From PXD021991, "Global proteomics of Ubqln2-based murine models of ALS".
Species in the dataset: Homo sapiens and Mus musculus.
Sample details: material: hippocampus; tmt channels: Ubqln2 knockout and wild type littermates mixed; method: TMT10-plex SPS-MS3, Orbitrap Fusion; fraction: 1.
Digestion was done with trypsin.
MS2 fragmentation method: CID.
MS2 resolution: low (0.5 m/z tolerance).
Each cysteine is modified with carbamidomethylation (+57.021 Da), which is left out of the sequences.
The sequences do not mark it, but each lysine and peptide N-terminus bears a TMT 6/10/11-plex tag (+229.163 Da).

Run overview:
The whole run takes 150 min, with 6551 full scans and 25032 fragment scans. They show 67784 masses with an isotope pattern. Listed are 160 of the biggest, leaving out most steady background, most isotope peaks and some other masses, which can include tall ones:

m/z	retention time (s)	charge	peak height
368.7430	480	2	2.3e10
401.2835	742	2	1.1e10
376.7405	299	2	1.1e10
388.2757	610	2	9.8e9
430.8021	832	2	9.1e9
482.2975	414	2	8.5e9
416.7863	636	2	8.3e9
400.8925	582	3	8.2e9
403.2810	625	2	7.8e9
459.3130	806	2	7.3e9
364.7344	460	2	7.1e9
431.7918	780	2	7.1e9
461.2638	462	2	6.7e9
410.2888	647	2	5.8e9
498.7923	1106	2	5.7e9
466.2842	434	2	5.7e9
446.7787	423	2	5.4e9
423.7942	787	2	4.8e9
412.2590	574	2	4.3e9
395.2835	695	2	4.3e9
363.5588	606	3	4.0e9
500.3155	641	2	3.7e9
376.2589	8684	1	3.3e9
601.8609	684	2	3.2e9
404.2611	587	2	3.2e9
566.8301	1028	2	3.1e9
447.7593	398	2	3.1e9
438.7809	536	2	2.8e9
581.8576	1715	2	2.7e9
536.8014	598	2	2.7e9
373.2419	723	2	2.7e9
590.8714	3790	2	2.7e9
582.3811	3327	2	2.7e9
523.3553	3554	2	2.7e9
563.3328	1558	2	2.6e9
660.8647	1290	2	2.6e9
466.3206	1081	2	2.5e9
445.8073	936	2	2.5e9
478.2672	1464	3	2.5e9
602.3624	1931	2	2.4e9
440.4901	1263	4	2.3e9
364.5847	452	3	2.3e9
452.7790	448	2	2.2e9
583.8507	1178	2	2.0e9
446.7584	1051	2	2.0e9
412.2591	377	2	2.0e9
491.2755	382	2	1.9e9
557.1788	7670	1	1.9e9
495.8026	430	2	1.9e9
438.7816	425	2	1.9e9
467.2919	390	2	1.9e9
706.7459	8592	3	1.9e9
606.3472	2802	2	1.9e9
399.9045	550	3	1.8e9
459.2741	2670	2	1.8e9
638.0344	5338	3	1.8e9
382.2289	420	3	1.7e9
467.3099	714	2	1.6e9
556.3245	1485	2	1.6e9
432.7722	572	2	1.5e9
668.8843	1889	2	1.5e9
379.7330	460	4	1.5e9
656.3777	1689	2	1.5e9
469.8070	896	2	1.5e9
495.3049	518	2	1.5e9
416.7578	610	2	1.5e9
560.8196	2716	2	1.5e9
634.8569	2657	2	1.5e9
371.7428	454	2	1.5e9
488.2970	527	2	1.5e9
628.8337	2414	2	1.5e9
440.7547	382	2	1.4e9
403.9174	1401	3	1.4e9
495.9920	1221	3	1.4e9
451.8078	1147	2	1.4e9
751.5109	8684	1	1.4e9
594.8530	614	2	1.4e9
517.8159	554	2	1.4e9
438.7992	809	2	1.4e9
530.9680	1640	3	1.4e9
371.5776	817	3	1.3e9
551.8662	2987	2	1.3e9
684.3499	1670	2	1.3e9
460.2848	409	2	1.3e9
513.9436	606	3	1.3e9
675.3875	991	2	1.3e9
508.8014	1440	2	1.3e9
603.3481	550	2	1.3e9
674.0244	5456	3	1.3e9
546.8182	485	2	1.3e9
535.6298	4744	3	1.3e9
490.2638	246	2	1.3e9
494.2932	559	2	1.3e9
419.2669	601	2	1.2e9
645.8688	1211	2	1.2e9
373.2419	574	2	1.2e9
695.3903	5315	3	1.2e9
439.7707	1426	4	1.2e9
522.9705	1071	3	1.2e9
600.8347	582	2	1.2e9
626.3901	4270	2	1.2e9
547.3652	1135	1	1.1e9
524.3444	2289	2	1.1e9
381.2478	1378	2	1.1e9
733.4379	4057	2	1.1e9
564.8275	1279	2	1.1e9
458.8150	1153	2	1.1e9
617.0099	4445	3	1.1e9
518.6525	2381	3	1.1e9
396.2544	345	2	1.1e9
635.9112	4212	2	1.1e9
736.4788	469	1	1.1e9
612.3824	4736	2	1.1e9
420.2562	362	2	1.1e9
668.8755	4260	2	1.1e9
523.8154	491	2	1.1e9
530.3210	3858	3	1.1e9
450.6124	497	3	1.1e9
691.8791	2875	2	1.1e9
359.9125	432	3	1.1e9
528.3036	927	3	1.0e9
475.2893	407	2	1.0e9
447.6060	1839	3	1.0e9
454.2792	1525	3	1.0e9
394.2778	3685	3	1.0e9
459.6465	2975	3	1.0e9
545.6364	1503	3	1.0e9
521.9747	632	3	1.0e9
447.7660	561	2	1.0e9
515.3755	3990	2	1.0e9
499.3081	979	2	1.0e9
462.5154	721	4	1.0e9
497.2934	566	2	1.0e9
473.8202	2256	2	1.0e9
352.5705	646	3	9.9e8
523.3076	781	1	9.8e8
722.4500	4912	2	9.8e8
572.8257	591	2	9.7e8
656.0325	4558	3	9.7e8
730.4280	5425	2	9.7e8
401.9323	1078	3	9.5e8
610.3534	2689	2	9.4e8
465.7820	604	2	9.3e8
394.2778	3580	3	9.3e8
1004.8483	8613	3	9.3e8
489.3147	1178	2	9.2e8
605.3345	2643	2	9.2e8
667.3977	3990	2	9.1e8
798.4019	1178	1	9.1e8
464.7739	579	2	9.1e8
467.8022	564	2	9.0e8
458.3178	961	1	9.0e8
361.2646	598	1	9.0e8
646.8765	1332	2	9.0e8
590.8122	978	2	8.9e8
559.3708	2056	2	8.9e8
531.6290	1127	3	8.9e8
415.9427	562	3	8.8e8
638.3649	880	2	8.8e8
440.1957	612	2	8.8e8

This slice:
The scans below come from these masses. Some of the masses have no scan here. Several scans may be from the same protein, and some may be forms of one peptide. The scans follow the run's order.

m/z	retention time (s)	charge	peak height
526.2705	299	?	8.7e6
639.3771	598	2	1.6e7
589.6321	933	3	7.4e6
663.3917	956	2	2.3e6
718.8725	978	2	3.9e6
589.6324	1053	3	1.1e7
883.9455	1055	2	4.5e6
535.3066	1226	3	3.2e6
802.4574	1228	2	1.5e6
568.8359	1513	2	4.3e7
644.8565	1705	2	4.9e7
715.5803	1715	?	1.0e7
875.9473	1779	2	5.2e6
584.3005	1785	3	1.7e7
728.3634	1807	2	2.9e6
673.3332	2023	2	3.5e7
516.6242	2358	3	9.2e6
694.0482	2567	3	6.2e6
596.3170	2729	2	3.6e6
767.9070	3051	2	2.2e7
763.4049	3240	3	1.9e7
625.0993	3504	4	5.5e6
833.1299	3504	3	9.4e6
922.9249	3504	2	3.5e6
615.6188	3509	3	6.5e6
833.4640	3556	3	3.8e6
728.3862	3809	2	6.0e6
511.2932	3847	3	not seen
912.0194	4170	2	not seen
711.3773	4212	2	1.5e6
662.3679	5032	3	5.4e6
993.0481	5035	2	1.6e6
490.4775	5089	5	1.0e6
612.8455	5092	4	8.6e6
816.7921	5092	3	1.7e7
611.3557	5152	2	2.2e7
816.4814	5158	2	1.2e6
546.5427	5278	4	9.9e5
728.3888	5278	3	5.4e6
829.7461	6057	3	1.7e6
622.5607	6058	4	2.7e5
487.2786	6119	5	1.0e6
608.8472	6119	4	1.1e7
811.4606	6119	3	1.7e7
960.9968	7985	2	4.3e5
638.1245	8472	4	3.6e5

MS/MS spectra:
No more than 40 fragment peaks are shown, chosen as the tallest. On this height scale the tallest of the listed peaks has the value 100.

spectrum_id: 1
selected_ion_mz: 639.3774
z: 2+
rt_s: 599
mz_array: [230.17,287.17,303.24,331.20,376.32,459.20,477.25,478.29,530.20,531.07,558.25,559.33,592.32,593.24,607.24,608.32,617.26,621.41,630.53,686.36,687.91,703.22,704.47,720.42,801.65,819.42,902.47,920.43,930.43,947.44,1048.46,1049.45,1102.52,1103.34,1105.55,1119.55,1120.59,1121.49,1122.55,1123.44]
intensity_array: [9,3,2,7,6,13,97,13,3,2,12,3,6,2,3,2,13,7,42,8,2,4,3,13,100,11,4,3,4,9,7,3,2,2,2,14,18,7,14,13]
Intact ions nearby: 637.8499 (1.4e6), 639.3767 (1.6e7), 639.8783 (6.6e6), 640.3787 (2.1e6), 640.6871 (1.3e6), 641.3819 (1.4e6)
Fragment annotation:
- y1, 376.32
- y2, 477.25
- y3, 592.32
- y4, 720.42
- y5, 819.42
- y6, 947.44
- b1, 331.20
- b2, 459.20
- b3, 558.25
- b4, 686.36
- b6, 902.47
- y6-NH3, 930.43
- a1, 303.24
- a3, 530.20
- parent-H2O++, 630.53
- y2 13C, 478.29
- b3 13C, 559.33
- y3 13C, 593.24
Match: TQVQDTK
Estimated probability: 0.99
Protein: Striatin-interacting proteins 2 (Strip2, Q8C9H6)

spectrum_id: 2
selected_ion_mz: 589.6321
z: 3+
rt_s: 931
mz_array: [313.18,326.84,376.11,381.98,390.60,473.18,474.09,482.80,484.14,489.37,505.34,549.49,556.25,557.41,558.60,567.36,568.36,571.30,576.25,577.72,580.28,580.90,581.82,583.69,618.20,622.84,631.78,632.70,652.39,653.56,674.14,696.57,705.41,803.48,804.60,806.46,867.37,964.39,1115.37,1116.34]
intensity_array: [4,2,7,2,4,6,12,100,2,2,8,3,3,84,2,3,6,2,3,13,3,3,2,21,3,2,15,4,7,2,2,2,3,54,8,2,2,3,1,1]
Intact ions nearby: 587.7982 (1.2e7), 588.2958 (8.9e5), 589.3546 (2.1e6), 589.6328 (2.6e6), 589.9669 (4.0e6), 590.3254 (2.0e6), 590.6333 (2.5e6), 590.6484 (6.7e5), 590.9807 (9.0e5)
Fragment annotation:
- y1, 376.11
- y2, 505.34
- y3, 652.39
- y5, 867.37
- y6, 964.39
- y6++, 482.80
- y11++, 705.41
- b3, 489.37
- b7, 803.48
- b11++, 631.78
- b10-H2O++, 549.49
- y6-H2O++ or y6-NH3++, 474.09
- parent-H2O+++, 583.69
- y3 13C, 653.56
- b7 13C, 804.60
Match: GAMAGGEPSQM[Oxidation]EK
Estimated probability: 0.99
Protein: MAP7 domain-containing protein 2 (Map7d2, A2AG50)

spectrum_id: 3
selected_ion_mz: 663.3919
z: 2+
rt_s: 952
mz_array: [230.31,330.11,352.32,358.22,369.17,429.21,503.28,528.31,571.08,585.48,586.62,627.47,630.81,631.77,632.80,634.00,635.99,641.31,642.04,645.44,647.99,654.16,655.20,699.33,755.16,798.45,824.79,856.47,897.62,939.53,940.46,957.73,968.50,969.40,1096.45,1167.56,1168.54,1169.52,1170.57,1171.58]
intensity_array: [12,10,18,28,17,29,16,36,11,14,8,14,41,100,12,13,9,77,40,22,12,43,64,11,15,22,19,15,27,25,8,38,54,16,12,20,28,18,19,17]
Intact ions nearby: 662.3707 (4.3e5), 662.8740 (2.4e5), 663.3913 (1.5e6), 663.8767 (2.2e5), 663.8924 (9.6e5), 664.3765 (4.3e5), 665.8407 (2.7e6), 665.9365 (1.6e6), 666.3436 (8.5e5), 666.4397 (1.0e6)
Fragment annotation:
- y3, 369.17
- y6, 699.33
- y7, 798.45
- y8, 897.62
- y9, 968.50
- b1, 358.22
- b2, 429.21
- b3, 528.31
- b4, 627.47
- b6, 856.47
- b7, 957.73
- b7-H2O, 939.53
- a1, 330.11
- parent-H2O++, 654.16
- parent-NH3++, 655.20
- b7-H2O 13C, 940.46
- y9 13C, 969.40
Match: QAVVQTTPPR
Estimated probability: 0.99
Protein: Transmembrane protein 209 (Tmem209, Q8BRG8)

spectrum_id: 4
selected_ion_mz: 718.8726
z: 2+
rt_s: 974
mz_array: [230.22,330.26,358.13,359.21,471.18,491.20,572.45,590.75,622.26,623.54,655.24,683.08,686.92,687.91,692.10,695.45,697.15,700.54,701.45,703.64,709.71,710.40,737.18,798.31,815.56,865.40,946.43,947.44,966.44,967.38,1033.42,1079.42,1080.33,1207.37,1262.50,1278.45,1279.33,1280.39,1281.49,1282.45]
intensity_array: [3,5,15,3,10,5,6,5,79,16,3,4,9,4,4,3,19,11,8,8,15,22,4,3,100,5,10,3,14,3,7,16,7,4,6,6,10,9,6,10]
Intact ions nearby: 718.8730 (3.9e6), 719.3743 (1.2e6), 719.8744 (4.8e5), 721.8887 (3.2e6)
Fragment annotation:
- y4, 491.20
- y5, 622.26
- y6, 737.18
- y7, 865.40
- y8, 966.44
- y9, 1079.42
- b1, 358.13
- b2, 471.18
- b3, 572.45
- b4, 700.54
- b5, 815.56
- b6, 946.43
- b7, 1033.42
- b9, 1262.50
- b5-NH3, 798.31
- a1, 330.26
- parent-H2O++, 709.71
- b1 13C, 359.21
- b6 13C, 947.44
- y8 13C, 967.38
- y9 13C, 1080.33
Match: QLTQDMSTQR
Estimated probability: 0.99
Protein: Serine/threonine-protein kinase SMG1 (Smg1, Q8BKX6)

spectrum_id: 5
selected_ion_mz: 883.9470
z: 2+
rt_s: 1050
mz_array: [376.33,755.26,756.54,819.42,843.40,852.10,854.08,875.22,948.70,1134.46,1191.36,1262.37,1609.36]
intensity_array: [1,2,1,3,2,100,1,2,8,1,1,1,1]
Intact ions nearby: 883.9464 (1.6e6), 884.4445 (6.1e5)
Fragment annotation:
- y6, 948.70
- b7, 819.42
Match: GAM[Oxidation]AGGEPSQMEK
Estimated probability: 0.90
Protein: MAP7 domain-containing protein 2 (Map7d2, A2AG50)

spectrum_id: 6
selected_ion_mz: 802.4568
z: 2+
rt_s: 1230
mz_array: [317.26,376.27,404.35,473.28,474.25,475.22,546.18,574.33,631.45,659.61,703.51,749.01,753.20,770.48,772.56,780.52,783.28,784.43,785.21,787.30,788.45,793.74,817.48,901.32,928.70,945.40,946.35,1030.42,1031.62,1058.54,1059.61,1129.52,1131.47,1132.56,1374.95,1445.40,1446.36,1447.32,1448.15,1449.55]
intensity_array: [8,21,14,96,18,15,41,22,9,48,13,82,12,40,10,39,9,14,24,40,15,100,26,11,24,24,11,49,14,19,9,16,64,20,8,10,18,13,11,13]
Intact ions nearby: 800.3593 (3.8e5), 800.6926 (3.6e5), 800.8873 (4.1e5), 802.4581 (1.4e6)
Fragment annotation:
- y2, 473.28
- y3, 574.33
- y4, 703.51
- y5, 817.48
- y6, 945.40
- y7, 1058.54
- y8, 1129.52
- b1, 317.26
- b2, 404.35
- b4, 546.18
- b5, 659.61
- b6, 787.30
- b7, 901.32
- b8, 1030.42
- b9, 1131.47
- y1 or a2, 376.27
- parent-H2O++, 793.74
- y2 13C, 474.25
- b6 13C, 788.45
- y6 13C, 946.35
- y7 13C, 1059.61
- b9 13C, 1132.56
Match: SSAAIQNETPK
Estimated probability: 0.99
Protein: Protein FAM76B (Fam76b, Q80XP8)

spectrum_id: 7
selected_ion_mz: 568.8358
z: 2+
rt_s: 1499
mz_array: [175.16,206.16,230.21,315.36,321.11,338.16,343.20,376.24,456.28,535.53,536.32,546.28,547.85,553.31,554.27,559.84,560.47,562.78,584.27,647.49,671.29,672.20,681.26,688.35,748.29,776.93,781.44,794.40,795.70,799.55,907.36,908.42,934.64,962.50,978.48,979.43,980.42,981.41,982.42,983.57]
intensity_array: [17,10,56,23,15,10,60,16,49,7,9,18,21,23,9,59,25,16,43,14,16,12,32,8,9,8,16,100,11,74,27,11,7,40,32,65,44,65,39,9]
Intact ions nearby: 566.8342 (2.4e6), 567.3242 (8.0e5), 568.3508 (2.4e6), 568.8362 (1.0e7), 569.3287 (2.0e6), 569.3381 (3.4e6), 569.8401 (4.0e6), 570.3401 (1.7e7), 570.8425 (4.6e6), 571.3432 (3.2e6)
Fragment annotation:
- y1, 175.16
- y2, 338.16
- y4, 553.31
- y5, 681.26
- y6, 794.40
- b1, 343.20
- b2, 456.28
- b3, 584.27
- b4, 671.29
- b5, 799.55
- b6, 962.50
- y2-NH3, 321.11
- b5-H2O, 781.44
- a1, 315.36
- a6, 934.64
- parent-H2O++, 559.84
- y4 13C, 554.27
Match: LLQSQYR
Estimated probability: 0.99
Protein: Rho guanine nucleotide exchange factor 7 (Arhgef7, Q9ES28)

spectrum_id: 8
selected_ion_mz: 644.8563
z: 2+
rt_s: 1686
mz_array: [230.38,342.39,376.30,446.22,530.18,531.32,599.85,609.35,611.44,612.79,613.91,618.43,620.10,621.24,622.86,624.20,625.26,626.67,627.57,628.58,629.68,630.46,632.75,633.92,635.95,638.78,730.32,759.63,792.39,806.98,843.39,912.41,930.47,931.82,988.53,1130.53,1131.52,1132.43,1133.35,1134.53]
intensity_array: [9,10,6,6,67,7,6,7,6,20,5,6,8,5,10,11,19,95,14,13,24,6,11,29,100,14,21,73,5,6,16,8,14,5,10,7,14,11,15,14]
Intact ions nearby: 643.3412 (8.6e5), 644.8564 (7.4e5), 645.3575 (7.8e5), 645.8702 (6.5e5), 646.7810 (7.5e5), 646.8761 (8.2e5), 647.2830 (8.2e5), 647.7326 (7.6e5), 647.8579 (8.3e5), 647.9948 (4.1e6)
Fragment annotation:
- y4, 446.22
- y7, 759.63
- y10, 988.53
- b4, 530.18
- b6, 730.32
- b7, 843.39
- b8, 930.47
- b5-H2O, 625.26
- b8-H2O, 912.41
- parent-H2O++, 635.95
- b4 13C, 531.32
Match: AGGDLSLSPSR
Estimated probability: 0.99
Protein: Brain-enriched guanylate kinase-associated protein (Begain, Q68EF6)

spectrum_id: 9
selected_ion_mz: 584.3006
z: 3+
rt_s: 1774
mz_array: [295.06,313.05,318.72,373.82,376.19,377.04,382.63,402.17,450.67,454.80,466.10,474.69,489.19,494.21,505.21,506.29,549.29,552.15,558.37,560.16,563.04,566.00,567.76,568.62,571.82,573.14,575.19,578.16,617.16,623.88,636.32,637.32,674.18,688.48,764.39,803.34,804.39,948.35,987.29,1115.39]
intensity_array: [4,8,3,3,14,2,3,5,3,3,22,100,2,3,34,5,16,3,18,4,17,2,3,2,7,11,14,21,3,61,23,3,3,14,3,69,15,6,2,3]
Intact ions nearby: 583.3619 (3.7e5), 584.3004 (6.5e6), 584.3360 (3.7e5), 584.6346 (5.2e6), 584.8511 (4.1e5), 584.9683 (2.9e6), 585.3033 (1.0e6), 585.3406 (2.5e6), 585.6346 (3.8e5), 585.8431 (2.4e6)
Relative to scan 2, this peptide measures about 15.99 Da lighter. Shared peaks include that scan's b3, b7, y1 and y2. Shifted by that mass, divided by the ion's charge: scan 2's b11++ to 623.88, y3 to 636.32, y6 to 948.35, y6++ to 474.69.
Fragment annotation:
- y1, 376.19
- y2, 505.21
- y3, 636.32
- y3++, 318.72
- y4, 764.39
- y4++, 382.63
- y6, 948.35
- y6++, 474.69
- y8++, 567.76
- b3, 489.19
- b4, 560.16
- b5, 617.16
- b6, 674.18
- b7, 803.34
- b7++, 402.17
- b8++, 450.67
- b9, 987.29
- b9++, 494.21
- b10, 1115.39
- b10++, 558.37
- b11++, 623.88
- b10-H2O++, 549.29
- y6-NH3++ or y6-H2O++, 466.10
- b12++ or y11-H2O++, 688.48
- parent-H2O+++, 578.16
- y1 13C, 377.04
- y2 13C, 506.29
- y3 13C, 637.32
- b7 13C, 804.39
Match: GAMAGGEPSQMEK
Estimated probability: 0.99
Protein: MAP7 domain-containing protein 2 (Map7d2, A2AG50)

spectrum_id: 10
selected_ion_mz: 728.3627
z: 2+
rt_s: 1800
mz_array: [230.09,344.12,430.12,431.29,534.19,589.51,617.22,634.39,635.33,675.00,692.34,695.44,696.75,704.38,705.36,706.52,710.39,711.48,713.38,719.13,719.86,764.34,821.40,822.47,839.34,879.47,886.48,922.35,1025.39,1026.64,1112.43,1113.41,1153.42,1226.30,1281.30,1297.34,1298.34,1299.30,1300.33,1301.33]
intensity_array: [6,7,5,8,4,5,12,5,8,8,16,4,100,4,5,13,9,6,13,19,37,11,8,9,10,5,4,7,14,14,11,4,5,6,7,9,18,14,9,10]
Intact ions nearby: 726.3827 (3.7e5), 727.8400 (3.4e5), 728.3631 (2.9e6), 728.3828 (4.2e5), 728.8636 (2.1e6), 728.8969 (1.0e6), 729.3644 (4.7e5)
Fragment annotation:
- y5, 534.19
- y6, 635.33
- y7, 692.34
- y8, 839.34
- y9, 1025.39
- y10, 1112.43
- b1, 344.12
- b2, 431.29
- b3, 617.22
- b4, 764.34
- b5, 821.40
- b6, 922.35
- b9, 1153.42
- y4-NH3, 430.12
- parent-H2O++, 719.13
- y10 13C, 1113.41
Match: NSWFGTSGSQR
Estimated probability: 0.99
Protein: Serine protease HTRA2, mitochondrial (Htra2, Q9JIY5)

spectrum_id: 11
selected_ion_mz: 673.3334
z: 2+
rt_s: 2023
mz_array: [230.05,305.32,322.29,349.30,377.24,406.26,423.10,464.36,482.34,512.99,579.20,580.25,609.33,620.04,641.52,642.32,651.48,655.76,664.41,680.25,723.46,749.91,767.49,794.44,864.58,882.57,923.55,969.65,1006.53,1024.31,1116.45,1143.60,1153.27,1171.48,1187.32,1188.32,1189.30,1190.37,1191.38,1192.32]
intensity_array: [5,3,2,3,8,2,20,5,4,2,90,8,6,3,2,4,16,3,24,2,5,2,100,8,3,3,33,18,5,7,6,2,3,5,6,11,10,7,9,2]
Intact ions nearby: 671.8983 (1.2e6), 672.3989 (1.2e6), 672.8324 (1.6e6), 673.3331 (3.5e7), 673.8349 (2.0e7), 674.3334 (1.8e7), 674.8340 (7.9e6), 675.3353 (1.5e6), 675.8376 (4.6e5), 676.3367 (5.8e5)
Fragment annotation:
- y2, 322.29
- y3, 423.10
- y6, 680.25
- y7, 767.49
- y8, 882.57
- y9, 969.65
- b1, 377.24
- b2, 464.36
- b3, 579.20
- b5, 723.46
- b6, 794.44
- b7, 923.55
- b9, 1171.48
- y2-NH3, 305.32
- y3-NH3, 406.26
- y8-H2O, 864.58
- b8-H2O, 1006.53
- a1, 349.30
- a9, 1143.60
- parent-H2O++, 664.41
- b3 13C, 580.25
Match: FSDSGAETFR
Estimated probability: 0.99
Protein: Capping protein-inhibiting regulator of actin dynamics (Cracd, Q5PR69)

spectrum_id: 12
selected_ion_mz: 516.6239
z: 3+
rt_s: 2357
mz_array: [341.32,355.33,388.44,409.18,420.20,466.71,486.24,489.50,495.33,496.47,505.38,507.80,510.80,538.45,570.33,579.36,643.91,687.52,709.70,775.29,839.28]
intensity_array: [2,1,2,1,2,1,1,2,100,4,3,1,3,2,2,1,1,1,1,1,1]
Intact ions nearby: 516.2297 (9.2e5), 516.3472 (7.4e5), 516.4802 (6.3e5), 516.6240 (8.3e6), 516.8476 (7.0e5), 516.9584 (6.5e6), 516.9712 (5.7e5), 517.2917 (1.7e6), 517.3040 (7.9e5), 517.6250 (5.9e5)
Fragment annotation:
- parent-H2O+++, 510.80
Match: RPIIPGM[Oxidation]EFSR
Estimated probability: 0.90
Protein: Sphingosine 1-phosphate receptor 1 (S1pr1, O08530)

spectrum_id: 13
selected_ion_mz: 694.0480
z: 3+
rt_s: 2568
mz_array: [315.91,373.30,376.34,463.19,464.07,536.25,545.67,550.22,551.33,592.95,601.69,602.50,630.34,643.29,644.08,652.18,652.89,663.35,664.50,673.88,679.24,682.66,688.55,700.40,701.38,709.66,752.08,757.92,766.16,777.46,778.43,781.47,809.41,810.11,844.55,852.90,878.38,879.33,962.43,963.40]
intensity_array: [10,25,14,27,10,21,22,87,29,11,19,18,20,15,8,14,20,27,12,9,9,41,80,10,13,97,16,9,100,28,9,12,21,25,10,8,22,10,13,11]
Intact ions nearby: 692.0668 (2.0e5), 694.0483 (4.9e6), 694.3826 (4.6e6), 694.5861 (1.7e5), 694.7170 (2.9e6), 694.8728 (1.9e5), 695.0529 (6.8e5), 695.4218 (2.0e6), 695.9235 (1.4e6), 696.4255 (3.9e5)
Fragment annotation:
- y1, 376.34
- y2, 463.19
- y3, 550.22
- y4, 663.35
- y5, 777.46
- y6, 878.38
- b3, 630.34
- b3++, 315.91
- b4++, 373.30
- b8++, 545.67
- b9++, 601.69
- b10++, 652.18
- b11++, 709.66
- b12++, 766.16
- b13++, 809.41
- b8-H2O++, 536.25
- b9-H2O++, 592.95
- b10-H2O++, 643.29
- b11-H2O++, 700.40
- y2 13C, 464.07
- y3 13C, 551.33
- y4 13C, 664.50
- y5 13C, 778.43
- y6 13C, 879.33
Match: ERDDGSVTITNLSSK
Estimated probability: 0.99
Protein: Kelch repeat and BTB domain-containing protein 3 (Kbtbd3, Q8BHI4)

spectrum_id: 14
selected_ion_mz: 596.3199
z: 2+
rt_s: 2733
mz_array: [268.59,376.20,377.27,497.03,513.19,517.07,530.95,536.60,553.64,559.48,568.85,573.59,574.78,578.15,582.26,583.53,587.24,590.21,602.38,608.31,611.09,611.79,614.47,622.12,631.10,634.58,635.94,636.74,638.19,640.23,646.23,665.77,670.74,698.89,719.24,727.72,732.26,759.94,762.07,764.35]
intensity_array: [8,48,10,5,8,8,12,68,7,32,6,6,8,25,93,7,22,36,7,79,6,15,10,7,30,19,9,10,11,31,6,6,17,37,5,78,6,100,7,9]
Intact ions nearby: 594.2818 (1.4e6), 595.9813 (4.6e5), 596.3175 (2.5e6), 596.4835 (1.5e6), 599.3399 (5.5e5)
Fragment annotation: none
Match: not identified

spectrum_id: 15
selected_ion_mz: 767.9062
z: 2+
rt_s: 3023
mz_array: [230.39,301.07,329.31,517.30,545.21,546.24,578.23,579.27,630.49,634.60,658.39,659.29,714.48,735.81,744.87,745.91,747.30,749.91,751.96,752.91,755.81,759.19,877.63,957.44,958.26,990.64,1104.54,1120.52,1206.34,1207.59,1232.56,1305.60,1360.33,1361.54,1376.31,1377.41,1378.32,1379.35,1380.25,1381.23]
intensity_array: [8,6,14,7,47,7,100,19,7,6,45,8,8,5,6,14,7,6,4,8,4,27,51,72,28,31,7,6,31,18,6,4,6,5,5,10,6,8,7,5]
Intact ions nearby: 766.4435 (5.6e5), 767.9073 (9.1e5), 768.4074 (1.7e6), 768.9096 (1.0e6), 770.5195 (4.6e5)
Fragment annotation:
- y4, 578.23
- y7, 877.63
- y8, 990.64
- y10, 1206.34
- b1, 329.31
- b3, 545.21
- b4, 658.39
- b7, 957.44
- b8, 1104.54
- b9, 1232.56
- a1, 301.07
- a3, 517.30
- a4, 630.49
- parent-H2O++, 759.19
- b3 13C, 546.24
- y4 13C, 579.27
- b4 13C, 659.29
- b7 13C, 958.26
Match: VSELPSDFQQR
Estimated probability: 0.99
Protein: Brain-enriched guanylate kinase-associated protein (Begain, Q68EF6)

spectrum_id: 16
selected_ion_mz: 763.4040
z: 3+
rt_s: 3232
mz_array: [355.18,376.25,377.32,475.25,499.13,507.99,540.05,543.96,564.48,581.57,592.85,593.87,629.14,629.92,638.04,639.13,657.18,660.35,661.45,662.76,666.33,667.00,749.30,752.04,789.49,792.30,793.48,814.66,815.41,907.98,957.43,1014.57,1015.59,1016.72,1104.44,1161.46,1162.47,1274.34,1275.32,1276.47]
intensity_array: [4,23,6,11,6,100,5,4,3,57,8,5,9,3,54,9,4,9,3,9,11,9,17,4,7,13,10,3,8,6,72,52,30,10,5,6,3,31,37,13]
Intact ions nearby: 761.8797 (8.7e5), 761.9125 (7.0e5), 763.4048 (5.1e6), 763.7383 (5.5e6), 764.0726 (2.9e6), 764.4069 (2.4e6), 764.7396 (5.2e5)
Fragment annotation:
- y1, 376.25
- y2, 475.25
- y4, 660.35
- y5, 789.49
- y7, 1014.57
- y7++, 507.99
- y8++, 564.48
- y9++, 592.85
- y12++, 749.30
- b5, 792.30
- b8, 1104.44
- b9, 1161.46
- b9++, 581.57
- b10++, 638.04
- b16++, 957.43
- y1 13C, 377.32
- y4 13C, 661.45
- y7 13C, 1015.59
- b9 13C, 1162.47
Match: SLDSCPSQGLPQEGQVK
Estimated probability: 0.99
Protein: BTB/POZ domain-containing protein 8 (Btbd8, D3YUB6)

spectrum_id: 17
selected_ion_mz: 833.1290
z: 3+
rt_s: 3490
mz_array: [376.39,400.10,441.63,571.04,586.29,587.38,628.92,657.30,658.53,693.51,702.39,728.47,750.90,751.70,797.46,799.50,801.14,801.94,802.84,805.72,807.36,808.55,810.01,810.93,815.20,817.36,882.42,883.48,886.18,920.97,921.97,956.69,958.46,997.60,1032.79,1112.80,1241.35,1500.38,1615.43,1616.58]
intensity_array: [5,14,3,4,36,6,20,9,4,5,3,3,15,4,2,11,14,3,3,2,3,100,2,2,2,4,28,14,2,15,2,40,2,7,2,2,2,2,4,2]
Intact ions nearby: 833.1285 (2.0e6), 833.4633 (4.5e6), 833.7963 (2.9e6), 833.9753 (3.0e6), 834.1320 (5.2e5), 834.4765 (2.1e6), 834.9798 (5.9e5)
Fragment annotation:
- y1, 376.39
- y3, 586.29
- y4, 657.30
- y5, 728.47
- y7, 882.42
- y7++, 441.63
- y8, 997.60
- b3, 799.50
- b3++, 400.10
- b7++, 628.92
- b8++, 693.51
- b9++, 750.90
- b10++, 808.55
- b13++, 920.97
- b14++, 956.69
- y7 13C, 883.48
Match: KPDQTLDEDDPGAAPLK
Estimated probability: 0.99
Protein: Basigin (Bsg, P18572)

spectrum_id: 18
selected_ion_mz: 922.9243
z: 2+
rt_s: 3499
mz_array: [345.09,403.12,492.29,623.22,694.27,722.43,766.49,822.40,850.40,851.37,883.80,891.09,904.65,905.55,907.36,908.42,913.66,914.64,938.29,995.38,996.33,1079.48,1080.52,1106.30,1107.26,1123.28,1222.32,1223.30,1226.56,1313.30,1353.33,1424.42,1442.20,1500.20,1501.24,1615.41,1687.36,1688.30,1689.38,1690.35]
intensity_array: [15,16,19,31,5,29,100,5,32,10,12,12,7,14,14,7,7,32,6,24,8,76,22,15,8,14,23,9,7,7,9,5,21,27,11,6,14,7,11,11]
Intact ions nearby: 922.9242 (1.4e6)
Fragment annotation:
- y4, 403.12
- y7, 766.49
- y9, 938.29
- y10, 995.38
- y11, 1123.28
- y12, 1222.32
- y13, 1353.33
- b1, 345.09
- b2, 492.29
- b3, 623.22
- b4, 722.43
- b5, 850.40
- b6, 907.36
- b8, 1079.48
- b9, 1226.56
- b10, 1313.30
- y11-NH3, 1106.30
- b11-H2O, 1424.42
- a4, 694.27
- a5, 822.40
- parent-H2O++, 913.66
- parent-NH3++, 914.64
- b5 13C, 851.37
- b6 13C, 908.42
- y10 13C, 996.33
- b8 13C, 1080.52
- y11-NH3 13C, 1107.26
- y12 13C, 1223.30
Match: DFMVQGGDFSEGNGR
Estimated probability: 0.99
Protein: Peptidyl-prolyl cis-trans isomerase G (Ppig, A2AR02)

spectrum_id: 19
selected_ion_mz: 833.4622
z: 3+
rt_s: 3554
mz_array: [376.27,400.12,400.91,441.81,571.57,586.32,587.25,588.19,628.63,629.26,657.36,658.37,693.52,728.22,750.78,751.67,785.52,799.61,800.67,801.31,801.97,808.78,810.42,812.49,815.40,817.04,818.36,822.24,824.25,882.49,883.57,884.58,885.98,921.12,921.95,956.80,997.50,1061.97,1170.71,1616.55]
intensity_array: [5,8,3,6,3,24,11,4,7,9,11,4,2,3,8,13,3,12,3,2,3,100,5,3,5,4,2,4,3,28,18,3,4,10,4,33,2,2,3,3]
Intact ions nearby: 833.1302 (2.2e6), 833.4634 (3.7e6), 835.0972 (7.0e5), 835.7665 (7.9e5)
Fragment annotation:
- y1, 376.27
- y3, 586.32
- y4, 657.36
- y6, 785.52
- y7, 882.49
- y7++, 441.81
- y8, 997.50
- b3++, 400.12
- b7++, 629.26
- b8++, 693.52
- b9++, 750.78
- b10++, 808.78
- b13++, 921.12
- b14++, 956.80
- b16++, 1061.97
- b10-H2O++ or b3, 799.61
- y3 13C, 587.25
- y4 13C, 658.37
- y7 13C, 883.57
Match: KPDQTLDEDDPGAAPLK at M+1
Estimated probability: 0.65
Not ruled out: KPDQ[Deamidated]TLDEDDPGAAPLK (prob. 0.20)
Protein: Basigin (Bsg, P18572)

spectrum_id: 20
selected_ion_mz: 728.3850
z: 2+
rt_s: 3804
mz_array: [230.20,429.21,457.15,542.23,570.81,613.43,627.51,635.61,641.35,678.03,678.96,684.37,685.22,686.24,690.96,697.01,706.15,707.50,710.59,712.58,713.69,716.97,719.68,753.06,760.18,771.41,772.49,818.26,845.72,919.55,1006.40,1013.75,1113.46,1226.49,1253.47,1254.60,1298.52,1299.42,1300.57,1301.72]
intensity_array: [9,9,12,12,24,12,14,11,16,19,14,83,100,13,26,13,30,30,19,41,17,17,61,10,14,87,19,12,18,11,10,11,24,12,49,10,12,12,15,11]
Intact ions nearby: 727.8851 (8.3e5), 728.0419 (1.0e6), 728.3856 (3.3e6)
Fragment annotation:
- y6, 684.37
- y7, 771.41
- y10, 1113.46
- b2, 457.15
- b4, 685.22
- b6, 919.55
- b7, 1006.40
- a2, 429.21
- a3, 542.23
- parent-H2O++, 719.68
- b4 13C, 686.24
Match: LNLDSFSSTSR
Estimated probability: 0.99
Protein: Protein transport protein Sec16A (Sec16a, E9QAT4)

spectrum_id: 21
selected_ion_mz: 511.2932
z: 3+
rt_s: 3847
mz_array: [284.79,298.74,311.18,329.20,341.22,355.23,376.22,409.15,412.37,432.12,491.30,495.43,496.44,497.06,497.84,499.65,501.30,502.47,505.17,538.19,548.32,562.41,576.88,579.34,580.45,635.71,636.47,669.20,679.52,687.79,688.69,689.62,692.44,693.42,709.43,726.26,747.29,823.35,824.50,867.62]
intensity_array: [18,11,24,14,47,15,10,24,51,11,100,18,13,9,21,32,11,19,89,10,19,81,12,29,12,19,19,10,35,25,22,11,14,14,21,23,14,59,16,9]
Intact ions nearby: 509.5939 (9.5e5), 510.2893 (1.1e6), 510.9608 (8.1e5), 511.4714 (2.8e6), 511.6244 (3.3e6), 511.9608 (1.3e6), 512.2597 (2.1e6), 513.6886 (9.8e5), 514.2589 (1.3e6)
Fragment annotation:
- y3, 409.15
- y4, 538.19
- y5, 669.20
- y6, 726.26
- y7, 823.35
- y7++, 412.37
- b3++, 298.74
- b4, 709.43
- b6++, 432.12
- b7++, 497.84
- b8++, 562.41
- b9++, 635.71
- b10++, 679.52
- b3-NH3, 579.34
- b4-NH3, 692.44
- parent-H2O+++, 505.17
- b3-NH3 13C, 580.45
- y7 13C, 824.50
Match: RPIIPGMEFSR
Estimated probability: 0.99
Protein: Sphingosine 1-phosphate receptor 1 (S1pr1, O08530)

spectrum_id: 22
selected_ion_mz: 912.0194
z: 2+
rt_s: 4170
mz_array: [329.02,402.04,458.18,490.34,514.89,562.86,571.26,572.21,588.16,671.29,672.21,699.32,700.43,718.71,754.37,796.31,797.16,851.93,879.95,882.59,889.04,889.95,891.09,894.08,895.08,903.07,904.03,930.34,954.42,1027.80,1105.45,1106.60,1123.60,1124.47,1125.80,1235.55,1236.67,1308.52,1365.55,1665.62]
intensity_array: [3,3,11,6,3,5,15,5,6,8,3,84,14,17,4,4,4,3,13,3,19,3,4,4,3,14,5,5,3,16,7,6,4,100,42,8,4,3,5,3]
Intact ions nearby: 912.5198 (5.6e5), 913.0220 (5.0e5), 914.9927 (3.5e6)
Fragment annotation:
- y2, 490.34
- y6, 930.34
- y7, 1027.80
- y8, 1124.47
- y8++, 562.86
- y10, 1365.55
- b1, 329.02
- b2, 458.18
- b3, 571.26
- b4, 699.32
- b5, 796.31
- b8, 1105.45
- y9-NH3, 1235.55
- a4, 671.29
- parent-H2O++, 903.07
- b3 13C, 572.21
- b4 13C, 700.43
- y9-NH3 13C, 1236.67
Match: VELQPPPDVENK
Estimated probability: 0.99
Protein: MAP7 domain-containing protein 2 (Map7d2, A2AG50)

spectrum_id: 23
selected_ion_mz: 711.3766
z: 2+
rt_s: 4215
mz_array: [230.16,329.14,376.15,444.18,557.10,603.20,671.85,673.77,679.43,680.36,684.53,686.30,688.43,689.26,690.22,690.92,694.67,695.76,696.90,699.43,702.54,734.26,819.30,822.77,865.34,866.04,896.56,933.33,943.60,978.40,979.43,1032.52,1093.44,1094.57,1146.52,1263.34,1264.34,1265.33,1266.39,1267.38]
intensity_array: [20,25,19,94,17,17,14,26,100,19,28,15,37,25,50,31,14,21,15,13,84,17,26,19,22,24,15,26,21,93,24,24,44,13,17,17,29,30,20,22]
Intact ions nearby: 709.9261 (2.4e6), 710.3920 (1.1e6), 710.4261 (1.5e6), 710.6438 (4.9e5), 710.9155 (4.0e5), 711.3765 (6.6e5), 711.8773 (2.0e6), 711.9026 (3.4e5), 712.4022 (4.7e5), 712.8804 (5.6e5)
Fragment annotation:
- y5, 603.20
- y6, 734.26
- y7, 865.34
- y8, 978.40
- y9, 1093.44
- b1, 329.14
- b2, 444.18
- b4, 688.43
- b5, 819.30
- b6, 933.33
- b7, 1032.52
- b8, 1146.52
- parent-H2O++, 702.54
- y8 13C, 979.43
- y9 13C, 1094.57
Match: VDLMMNVNTR
Estimated probability: 0.99
Protein: Hydroxysteroid dehydrogenase-like protein 2 (Hsdl2, Q2TPA8)

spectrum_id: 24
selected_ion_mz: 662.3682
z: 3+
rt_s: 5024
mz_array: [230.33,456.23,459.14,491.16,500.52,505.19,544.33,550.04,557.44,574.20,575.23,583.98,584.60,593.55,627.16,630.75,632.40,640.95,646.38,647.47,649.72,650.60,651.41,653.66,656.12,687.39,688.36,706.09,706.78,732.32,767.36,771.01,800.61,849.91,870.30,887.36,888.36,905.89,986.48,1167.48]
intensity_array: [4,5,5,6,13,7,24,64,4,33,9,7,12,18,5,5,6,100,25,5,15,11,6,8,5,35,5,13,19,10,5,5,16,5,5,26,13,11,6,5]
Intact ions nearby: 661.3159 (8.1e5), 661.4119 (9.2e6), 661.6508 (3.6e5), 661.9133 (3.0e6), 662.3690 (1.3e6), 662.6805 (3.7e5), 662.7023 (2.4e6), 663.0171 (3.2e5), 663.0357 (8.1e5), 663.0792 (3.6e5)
Fragment annotation:
- y4, 459.14
- y4++, 230.33
- y5, 574.20
- y6, 687.39
- y7, 800.61
- y8, 887.36
- y9, 986.48
- y14++, 771.01
- b3, 544.33
- b7++, 500.52
- b8++, 550.04
- b9++, 593.55
- b10++, 649.72
- b11++, 706.78
- b15++, 905.89
- y8-NH3, 870.30
- b9-H2O, 1167.48
- b10-H2O++, 640.95
- y5 13C, 575.23
- y6 13C, 688.36
- y8 13C, 888.36
Match: QSVPETQVSILDNGLR
Estimated probability: 0.99
Protein: Cytochrome b-c1 complex subunit 1, mitochondrial (Uqcrc1, Q9CZ13)

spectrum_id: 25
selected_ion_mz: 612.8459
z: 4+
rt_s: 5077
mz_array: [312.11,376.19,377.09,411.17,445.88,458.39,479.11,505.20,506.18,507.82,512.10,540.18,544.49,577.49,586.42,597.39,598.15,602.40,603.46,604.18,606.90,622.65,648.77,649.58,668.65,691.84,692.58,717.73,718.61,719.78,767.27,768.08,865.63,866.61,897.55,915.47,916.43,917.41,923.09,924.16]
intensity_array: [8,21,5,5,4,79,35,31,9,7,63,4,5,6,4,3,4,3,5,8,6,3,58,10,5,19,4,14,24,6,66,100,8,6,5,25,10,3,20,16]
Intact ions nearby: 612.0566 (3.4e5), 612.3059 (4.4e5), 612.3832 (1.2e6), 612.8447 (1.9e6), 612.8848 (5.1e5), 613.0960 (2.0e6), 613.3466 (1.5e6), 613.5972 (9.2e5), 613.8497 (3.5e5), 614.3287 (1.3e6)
Fragment annotation:
- y1, 376.19
- y2, 505.20
- y3, 604.18
- y6, 915.47
- y6++, 458.39
- y7++, 507.82
- y9++, 606.90
- b11++, 717.73
- b12++, 767.27
- b14++, 865.63
- b15++, 923.09
- y6-H2O, 897.55
- y1 13C, 377.09
- y2 13C, 506.18
- y6 13C, 916.43
Match: RPEGPPEPM[Oxidation]VVVPVDVEK
Estimated probability: 0.90
Protein: Protein-tyrosine kinase 2-beta (Ptk2b, Q9QVP9)

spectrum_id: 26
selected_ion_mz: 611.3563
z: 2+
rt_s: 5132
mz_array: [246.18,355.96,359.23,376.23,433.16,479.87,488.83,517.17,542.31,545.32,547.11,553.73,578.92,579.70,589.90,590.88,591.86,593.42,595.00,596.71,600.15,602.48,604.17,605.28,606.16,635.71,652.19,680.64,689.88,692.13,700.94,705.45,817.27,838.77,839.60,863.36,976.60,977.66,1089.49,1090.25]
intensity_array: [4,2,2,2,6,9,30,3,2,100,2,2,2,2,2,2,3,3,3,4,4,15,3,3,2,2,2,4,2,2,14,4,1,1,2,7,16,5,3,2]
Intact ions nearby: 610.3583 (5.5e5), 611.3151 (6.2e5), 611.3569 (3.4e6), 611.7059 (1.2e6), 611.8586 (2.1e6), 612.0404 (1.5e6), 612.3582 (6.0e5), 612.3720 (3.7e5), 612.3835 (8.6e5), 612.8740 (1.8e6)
Fragment annotation:
- y2, 246.18
- y3, 359.23
- y5, 517.17
- b3, 542.31
- b4, 705.45
- b6, 863.36
- b7, 976.60
- parent-H2O++, 602.48
- b7 13C, 977.66
Match: AQLYGTLLN
Estimated probability: 0.99
Protein: Brain-enriched guanylate kinase-associated protein (Begain, Q68EF6)

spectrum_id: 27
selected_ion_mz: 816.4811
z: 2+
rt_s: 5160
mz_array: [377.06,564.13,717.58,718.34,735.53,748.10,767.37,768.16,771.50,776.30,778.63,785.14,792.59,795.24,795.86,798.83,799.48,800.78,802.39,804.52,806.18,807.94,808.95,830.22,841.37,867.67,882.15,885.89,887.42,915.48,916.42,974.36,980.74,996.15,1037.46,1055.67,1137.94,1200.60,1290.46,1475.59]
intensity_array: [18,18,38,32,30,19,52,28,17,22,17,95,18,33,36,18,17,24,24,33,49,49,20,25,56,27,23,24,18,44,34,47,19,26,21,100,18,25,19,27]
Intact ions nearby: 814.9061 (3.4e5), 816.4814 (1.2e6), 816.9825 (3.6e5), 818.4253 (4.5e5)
Fragment annotation:
- y7, 887.42
- b5, 802.39
Match: LCIEGNIAVGK
Estimated probability: 0.60
Protein: Deoxyguanosine kinase, mitochondrial (Dguok, Q9QX60), if the peptide is right

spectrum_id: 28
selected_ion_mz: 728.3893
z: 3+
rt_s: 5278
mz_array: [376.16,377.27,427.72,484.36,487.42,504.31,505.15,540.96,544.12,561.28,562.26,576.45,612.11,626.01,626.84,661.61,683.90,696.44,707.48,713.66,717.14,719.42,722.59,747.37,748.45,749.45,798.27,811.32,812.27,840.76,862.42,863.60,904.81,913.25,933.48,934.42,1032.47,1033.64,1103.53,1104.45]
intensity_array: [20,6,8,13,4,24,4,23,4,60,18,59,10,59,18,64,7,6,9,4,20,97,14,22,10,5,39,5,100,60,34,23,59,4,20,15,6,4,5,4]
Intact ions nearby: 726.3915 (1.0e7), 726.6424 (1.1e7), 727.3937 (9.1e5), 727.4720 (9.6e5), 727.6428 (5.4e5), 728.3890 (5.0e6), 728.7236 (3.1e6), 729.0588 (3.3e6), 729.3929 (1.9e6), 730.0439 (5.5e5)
Fragment annotation:
- y1, 376.16
- y2, 504.31
- y3, 561.28
- y4, 747.37
- y5, 862.42
- y6, 933.48
- y7, 1032.47
- y8, 1103.53
- y14++, 913.25
- b5++, 427.72
- b6++, 484.36
- b7++, 540.96
- b8++, 576.45
- b9++, 626.01
- b10++, 661.61
- b12++, 812.27
- b13++, 840.76
- b14++, 904.81
- parent-H2O+++, 722.59
- y1 13C, 377.27
- y2 13C, 505.15
- y3 13C, 562.26
- y4 13C, 748.45
- y5 13C, 863.60
- y6 13C, 934.42
- y7 13C, 1033.64
- y8 13C, 1104.45
Match: EEHNDILAVADWGQK
Estimated probability: 0.99
Protein: Intraflagellar transport protein 122 homolog (Ift122, Q6NWV3)

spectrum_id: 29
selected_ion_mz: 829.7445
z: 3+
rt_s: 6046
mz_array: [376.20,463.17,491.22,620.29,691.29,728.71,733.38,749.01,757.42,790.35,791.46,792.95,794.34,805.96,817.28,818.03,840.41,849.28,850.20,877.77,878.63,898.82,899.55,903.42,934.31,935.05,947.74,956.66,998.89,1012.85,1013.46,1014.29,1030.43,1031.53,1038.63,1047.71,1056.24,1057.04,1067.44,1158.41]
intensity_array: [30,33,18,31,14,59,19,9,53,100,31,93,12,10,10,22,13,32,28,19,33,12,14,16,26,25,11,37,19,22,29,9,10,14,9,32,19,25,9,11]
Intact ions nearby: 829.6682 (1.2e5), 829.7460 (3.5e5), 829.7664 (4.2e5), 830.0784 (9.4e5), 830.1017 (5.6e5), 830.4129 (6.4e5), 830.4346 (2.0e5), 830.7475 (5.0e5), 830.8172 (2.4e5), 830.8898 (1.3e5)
Fragment annotation:
- y1, 376.20
- y2, 491.22
- y3, 620.29
- y4, 733.38
- y5, 790.35
- y6, 903.42
- y8, 1031.53
- b8, 1067.44
- b12++, 728.71
- b13++, 757.42
- b14++, 792.95
- b15++, 849.28
- b16++, 877.77
- b17++, 934.31
- y8-H2O, 1013.46
- b15-H2O++, 840.41
- b18++ or y17-H2O++, 998.89
- y5 13C, 791.46
- y8-H2O 13C, 1014.29
Match: GEGSFECAGFNAGAIGIEDK
Estimated probability: 0.90
Protein: Kelch repeat and BTB domain-containing protein 3 (Kbtbd3, Q8BHI4)

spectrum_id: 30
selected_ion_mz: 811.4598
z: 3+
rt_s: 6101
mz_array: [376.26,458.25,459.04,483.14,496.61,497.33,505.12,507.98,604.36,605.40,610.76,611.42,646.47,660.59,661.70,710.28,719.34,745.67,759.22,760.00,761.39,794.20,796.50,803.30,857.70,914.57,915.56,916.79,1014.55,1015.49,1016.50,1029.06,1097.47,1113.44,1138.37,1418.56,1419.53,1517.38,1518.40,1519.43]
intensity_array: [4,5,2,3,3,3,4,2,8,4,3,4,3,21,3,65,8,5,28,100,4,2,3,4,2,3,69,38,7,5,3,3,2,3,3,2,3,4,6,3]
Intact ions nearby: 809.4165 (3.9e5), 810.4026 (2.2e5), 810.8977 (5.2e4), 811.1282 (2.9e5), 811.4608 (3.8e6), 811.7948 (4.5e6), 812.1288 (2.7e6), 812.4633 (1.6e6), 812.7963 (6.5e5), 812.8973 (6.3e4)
Against scan 25, this peptide measures about 16.00 Da lighter. Shared peaks include that scan's y1, y2, y3, y6, y6++ and y7++. Moved by the same mass, divided by the ion's charge: that scan's b12++ to 759.22, b14++ to 857.70.
Fragment annotation:
- y1, 376.26
- y2, 505.12
- y3, 604.36
- y4, 719.34
- y6, 915.56
- y6++, 458.25
- y7, 1014.55
- y7++, 507.98
- y8, 1113.44
- b2, 483.14
- b7++, 496.61
- b9++, 610.76
- b10++, 660.59
- b11, 1418.56
- b11++, 710.28
- b12++, 759.22
- b14++, 857.70
- b17++, 1029.06
- y3 13C, 605.40
- y7 13C, 1015.49
Match: RPEGPPEPMVVVPVDVEK
Estimated probability: 0.99
Protein: Protein-tyrosine kinase 2-beta (Ptk2b, Q9QVP9)

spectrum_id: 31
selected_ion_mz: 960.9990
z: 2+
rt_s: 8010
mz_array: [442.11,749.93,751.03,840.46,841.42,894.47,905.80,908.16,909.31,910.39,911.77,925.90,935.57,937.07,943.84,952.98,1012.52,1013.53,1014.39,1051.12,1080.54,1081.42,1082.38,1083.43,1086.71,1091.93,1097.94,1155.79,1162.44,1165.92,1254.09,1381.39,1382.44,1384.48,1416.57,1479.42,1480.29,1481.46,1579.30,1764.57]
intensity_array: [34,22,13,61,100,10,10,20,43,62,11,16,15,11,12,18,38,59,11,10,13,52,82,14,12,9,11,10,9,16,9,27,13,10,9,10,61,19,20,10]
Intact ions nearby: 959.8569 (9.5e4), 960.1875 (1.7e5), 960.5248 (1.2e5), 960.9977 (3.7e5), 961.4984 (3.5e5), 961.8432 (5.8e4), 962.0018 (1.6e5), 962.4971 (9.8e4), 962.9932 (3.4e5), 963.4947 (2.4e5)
Fragment annotation:
- y4, 442.11
- y7, 840.46
- y9, 1012.52
- b6, 909.31
- b8, 1081.42
- parent-NH3++, 952.98
Match: LYCGADGDWLVPLGR
Estimated probability: 0.60
Protein: Ephrin type-A receptor 6 (Epha6, Q62413), if the peptide is right

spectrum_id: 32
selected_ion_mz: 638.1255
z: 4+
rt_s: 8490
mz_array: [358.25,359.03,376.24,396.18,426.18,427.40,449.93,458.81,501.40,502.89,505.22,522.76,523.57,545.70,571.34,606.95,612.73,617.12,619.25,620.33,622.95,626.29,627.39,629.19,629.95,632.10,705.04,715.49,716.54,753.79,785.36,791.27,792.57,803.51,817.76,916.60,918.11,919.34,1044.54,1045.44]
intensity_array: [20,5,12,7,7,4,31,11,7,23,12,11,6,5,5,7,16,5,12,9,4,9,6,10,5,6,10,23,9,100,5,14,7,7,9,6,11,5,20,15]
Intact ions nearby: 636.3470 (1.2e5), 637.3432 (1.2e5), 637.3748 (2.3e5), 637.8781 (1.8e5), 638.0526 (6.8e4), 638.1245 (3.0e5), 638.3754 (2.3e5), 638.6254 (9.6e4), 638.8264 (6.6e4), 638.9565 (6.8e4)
Fragment annotation:
- y1, 376.24
- y2, 505.22
- y4, 715.49
- y8++, 606.95
- y10++, 705.04
- y11++, 753.79
- y12++, 817.76
- b3, 619.25
- b5, 803.51
- b6, 916.60
- b6++, 458.81
- b7, 1044.54
- b7++, 522.76
- b5-H2O, 785.36
- b6-H2O++, 449.93
- y1-H2O or y4++, 358.25
- y4 13C, 716.54
- b7 13C, 1045.44
Match: LFEPSLQPPVIQQQPLEK
Estimated probability: 0.99
Protein: Nonsense-mediated mRNA decay factor SMG7 (Smg7, Q5RJH6)

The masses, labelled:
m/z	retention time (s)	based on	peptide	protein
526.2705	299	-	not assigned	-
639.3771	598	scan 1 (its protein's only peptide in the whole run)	TQVQDTK	Strip2 (rests on one peptide)
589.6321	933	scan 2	GAMAGGEPSQM[Oxidation]EK	Map7d2
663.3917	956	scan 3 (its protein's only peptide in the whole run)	QAVVQTTPPR	Tmem209 (rests on one peptide)
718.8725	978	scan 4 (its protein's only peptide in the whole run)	QLTQDMSTQR	Smg1 (rests on one peptide)
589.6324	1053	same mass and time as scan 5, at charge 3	GAM[Oxidation]AGGEPSQMEK	Map7d2
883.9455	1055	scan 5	GAM[Oxidation]AGGEPSQMEK	Map7d2
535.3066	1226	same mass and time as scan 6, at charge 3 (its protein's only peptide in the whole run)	SSAAIQNETPK	Fam76b (rests on one peptide)
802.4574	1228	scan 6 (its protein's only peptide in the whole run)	SSAAIQNETPK	Fam76b (rests on one peptide)
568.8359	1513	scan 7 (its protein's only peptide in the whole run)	LLQSQYR	Arhgef7 (rests on one peptide)
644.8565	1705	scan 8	AGGDLSLSPSR	Begain
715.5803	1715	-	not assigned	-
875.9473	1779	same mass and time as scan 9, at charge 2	GAMAGGEPSQMEK	Map7d2
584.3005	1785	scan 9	GAMAGGEPSQMEK	Map7d2
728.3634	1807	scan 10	NSWFGTSGSQR	Htra2
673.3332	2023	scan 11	FSDSGAETFR	Cracd
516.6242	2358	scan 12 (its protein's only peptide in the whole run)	RPIIPGM[Oxidation]EFSR	S1pr1 (rests on one peptide)
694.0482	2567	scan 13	ERDDGSVTITNLSSK	Kbtbd3
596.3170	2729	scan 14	not assigned	-
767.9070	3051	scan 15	VSELPSDFQQR	Begain
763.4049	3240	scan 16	SLDSCPSQGLPQEGQVK	Btbd8
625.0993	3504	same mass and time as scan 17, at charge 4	KPDQTLDEDDPGAAPLK	Bsg
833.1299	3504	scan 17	KPDQTLDEDDPGAAPLK	Bsg
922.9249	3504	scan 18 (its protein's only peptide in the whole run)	DFMVQGGDFSEGNGR	Ppig (rests on one peptide)
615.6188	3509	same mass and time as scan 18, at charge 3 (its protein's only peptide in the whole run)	DFMVQGGDFSEGNGR	Ppig (rests on one peptide)
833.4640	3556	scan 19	KPDQTLDEDDPGAAPLK at M+1 (uncertain)	Bsg
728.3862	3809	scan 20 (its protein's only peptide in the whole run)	LNLDSFSSTSR	Sec16a (rests on one peptide)
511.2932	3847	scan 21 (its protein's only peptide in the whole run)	RPIIPGMEFSR	S1pr1 (rests on one peptide)
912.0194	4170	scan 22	VELQPPPDVENK	Map7d2
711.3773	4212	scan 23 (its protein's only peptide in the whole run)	VDLMMNVNTR	Hsdl2 (rests on one peptide)
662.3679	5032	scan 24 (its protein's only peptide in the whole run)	QSVPETQVSILDNGLR	Uqcrc1 (rests on one peptide)
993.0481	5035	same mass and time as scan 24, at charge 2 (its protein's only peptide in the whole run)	QSVPETQVSILDNGLR	Uqcrc1 (rests on one peptide)
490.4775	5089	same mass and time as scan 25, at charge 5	RPEGPPEPM[Oxidation]VVVPVDVEK	Ptk2b
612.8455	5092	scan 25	RPEGPPEPM[Oxidation]VVVPVDVEK	Ptk2b
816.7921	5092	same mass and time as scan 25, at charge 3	RPEGPPEPM[Oxidation]VVVPVDVEK	Ptk2b
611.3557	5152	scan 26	AQLYGTLLN	Begain
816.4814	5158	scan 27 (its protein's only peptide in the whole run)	LCIEGNIAVGK (uncertain)	Dguok, if the peptide is right (rests on one peptide)
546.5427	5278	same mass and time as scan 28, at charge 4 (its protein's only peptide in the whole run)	EEHNDILAVADWGQK	Ift122 (rests on one peptide)
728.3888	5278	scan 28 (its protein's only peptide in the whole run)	EEHNDILAVADWGQK	Ift122 (rests on one peptide)
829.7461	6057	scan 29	GEGSFECAGFNAGAIGIEDK	Kbtbd3
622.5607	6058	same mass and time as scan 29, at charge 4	GEGSFECAGFNAGAIGIEDK	Kbtbd3
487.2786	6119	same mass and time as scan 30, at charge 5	RPEGPPEPMVVVPVDVEK	Ptk2b
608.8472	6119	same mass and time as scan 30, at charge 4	RPEGPPEPMVVVPVDVEK	Ptk2b
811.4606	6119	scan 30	RPEGPPEPMVVVPVDVEK	Ptk2b
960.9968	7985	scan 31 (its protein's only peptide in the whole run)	LYCGADGDWLVPLGR (uncertain)	Epha6, if the peptide is right (rests on one peptide)
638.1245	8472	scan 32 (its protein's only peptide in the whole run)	LFEPSLQPPVIQQQPLEK	Smg7 (rests on one peptide)

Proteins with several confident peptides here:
- Scans 2, 5, 9 and 22: 2 peptides of MAP7 domain-containing protein 2 (Map7d2, A2AG50). These scans cover residues 286-298 and 613-624 of its 781 residues.
- Scans 8, 15 and 26: 3 peptides of Brain-enriched guanylate kinase-associated protein (Begain, Q68EF6). These scans cover residues 143-153, 503-513 and 592-600 of its 600 residues.
- Scans 13 and 29: 2 peptides of Kelch repeat and BTB domain-containing protein 3 (Kbtbd3, Q8BHI4). These scans cover residues 83-97 and 529-548 of its 607 residues.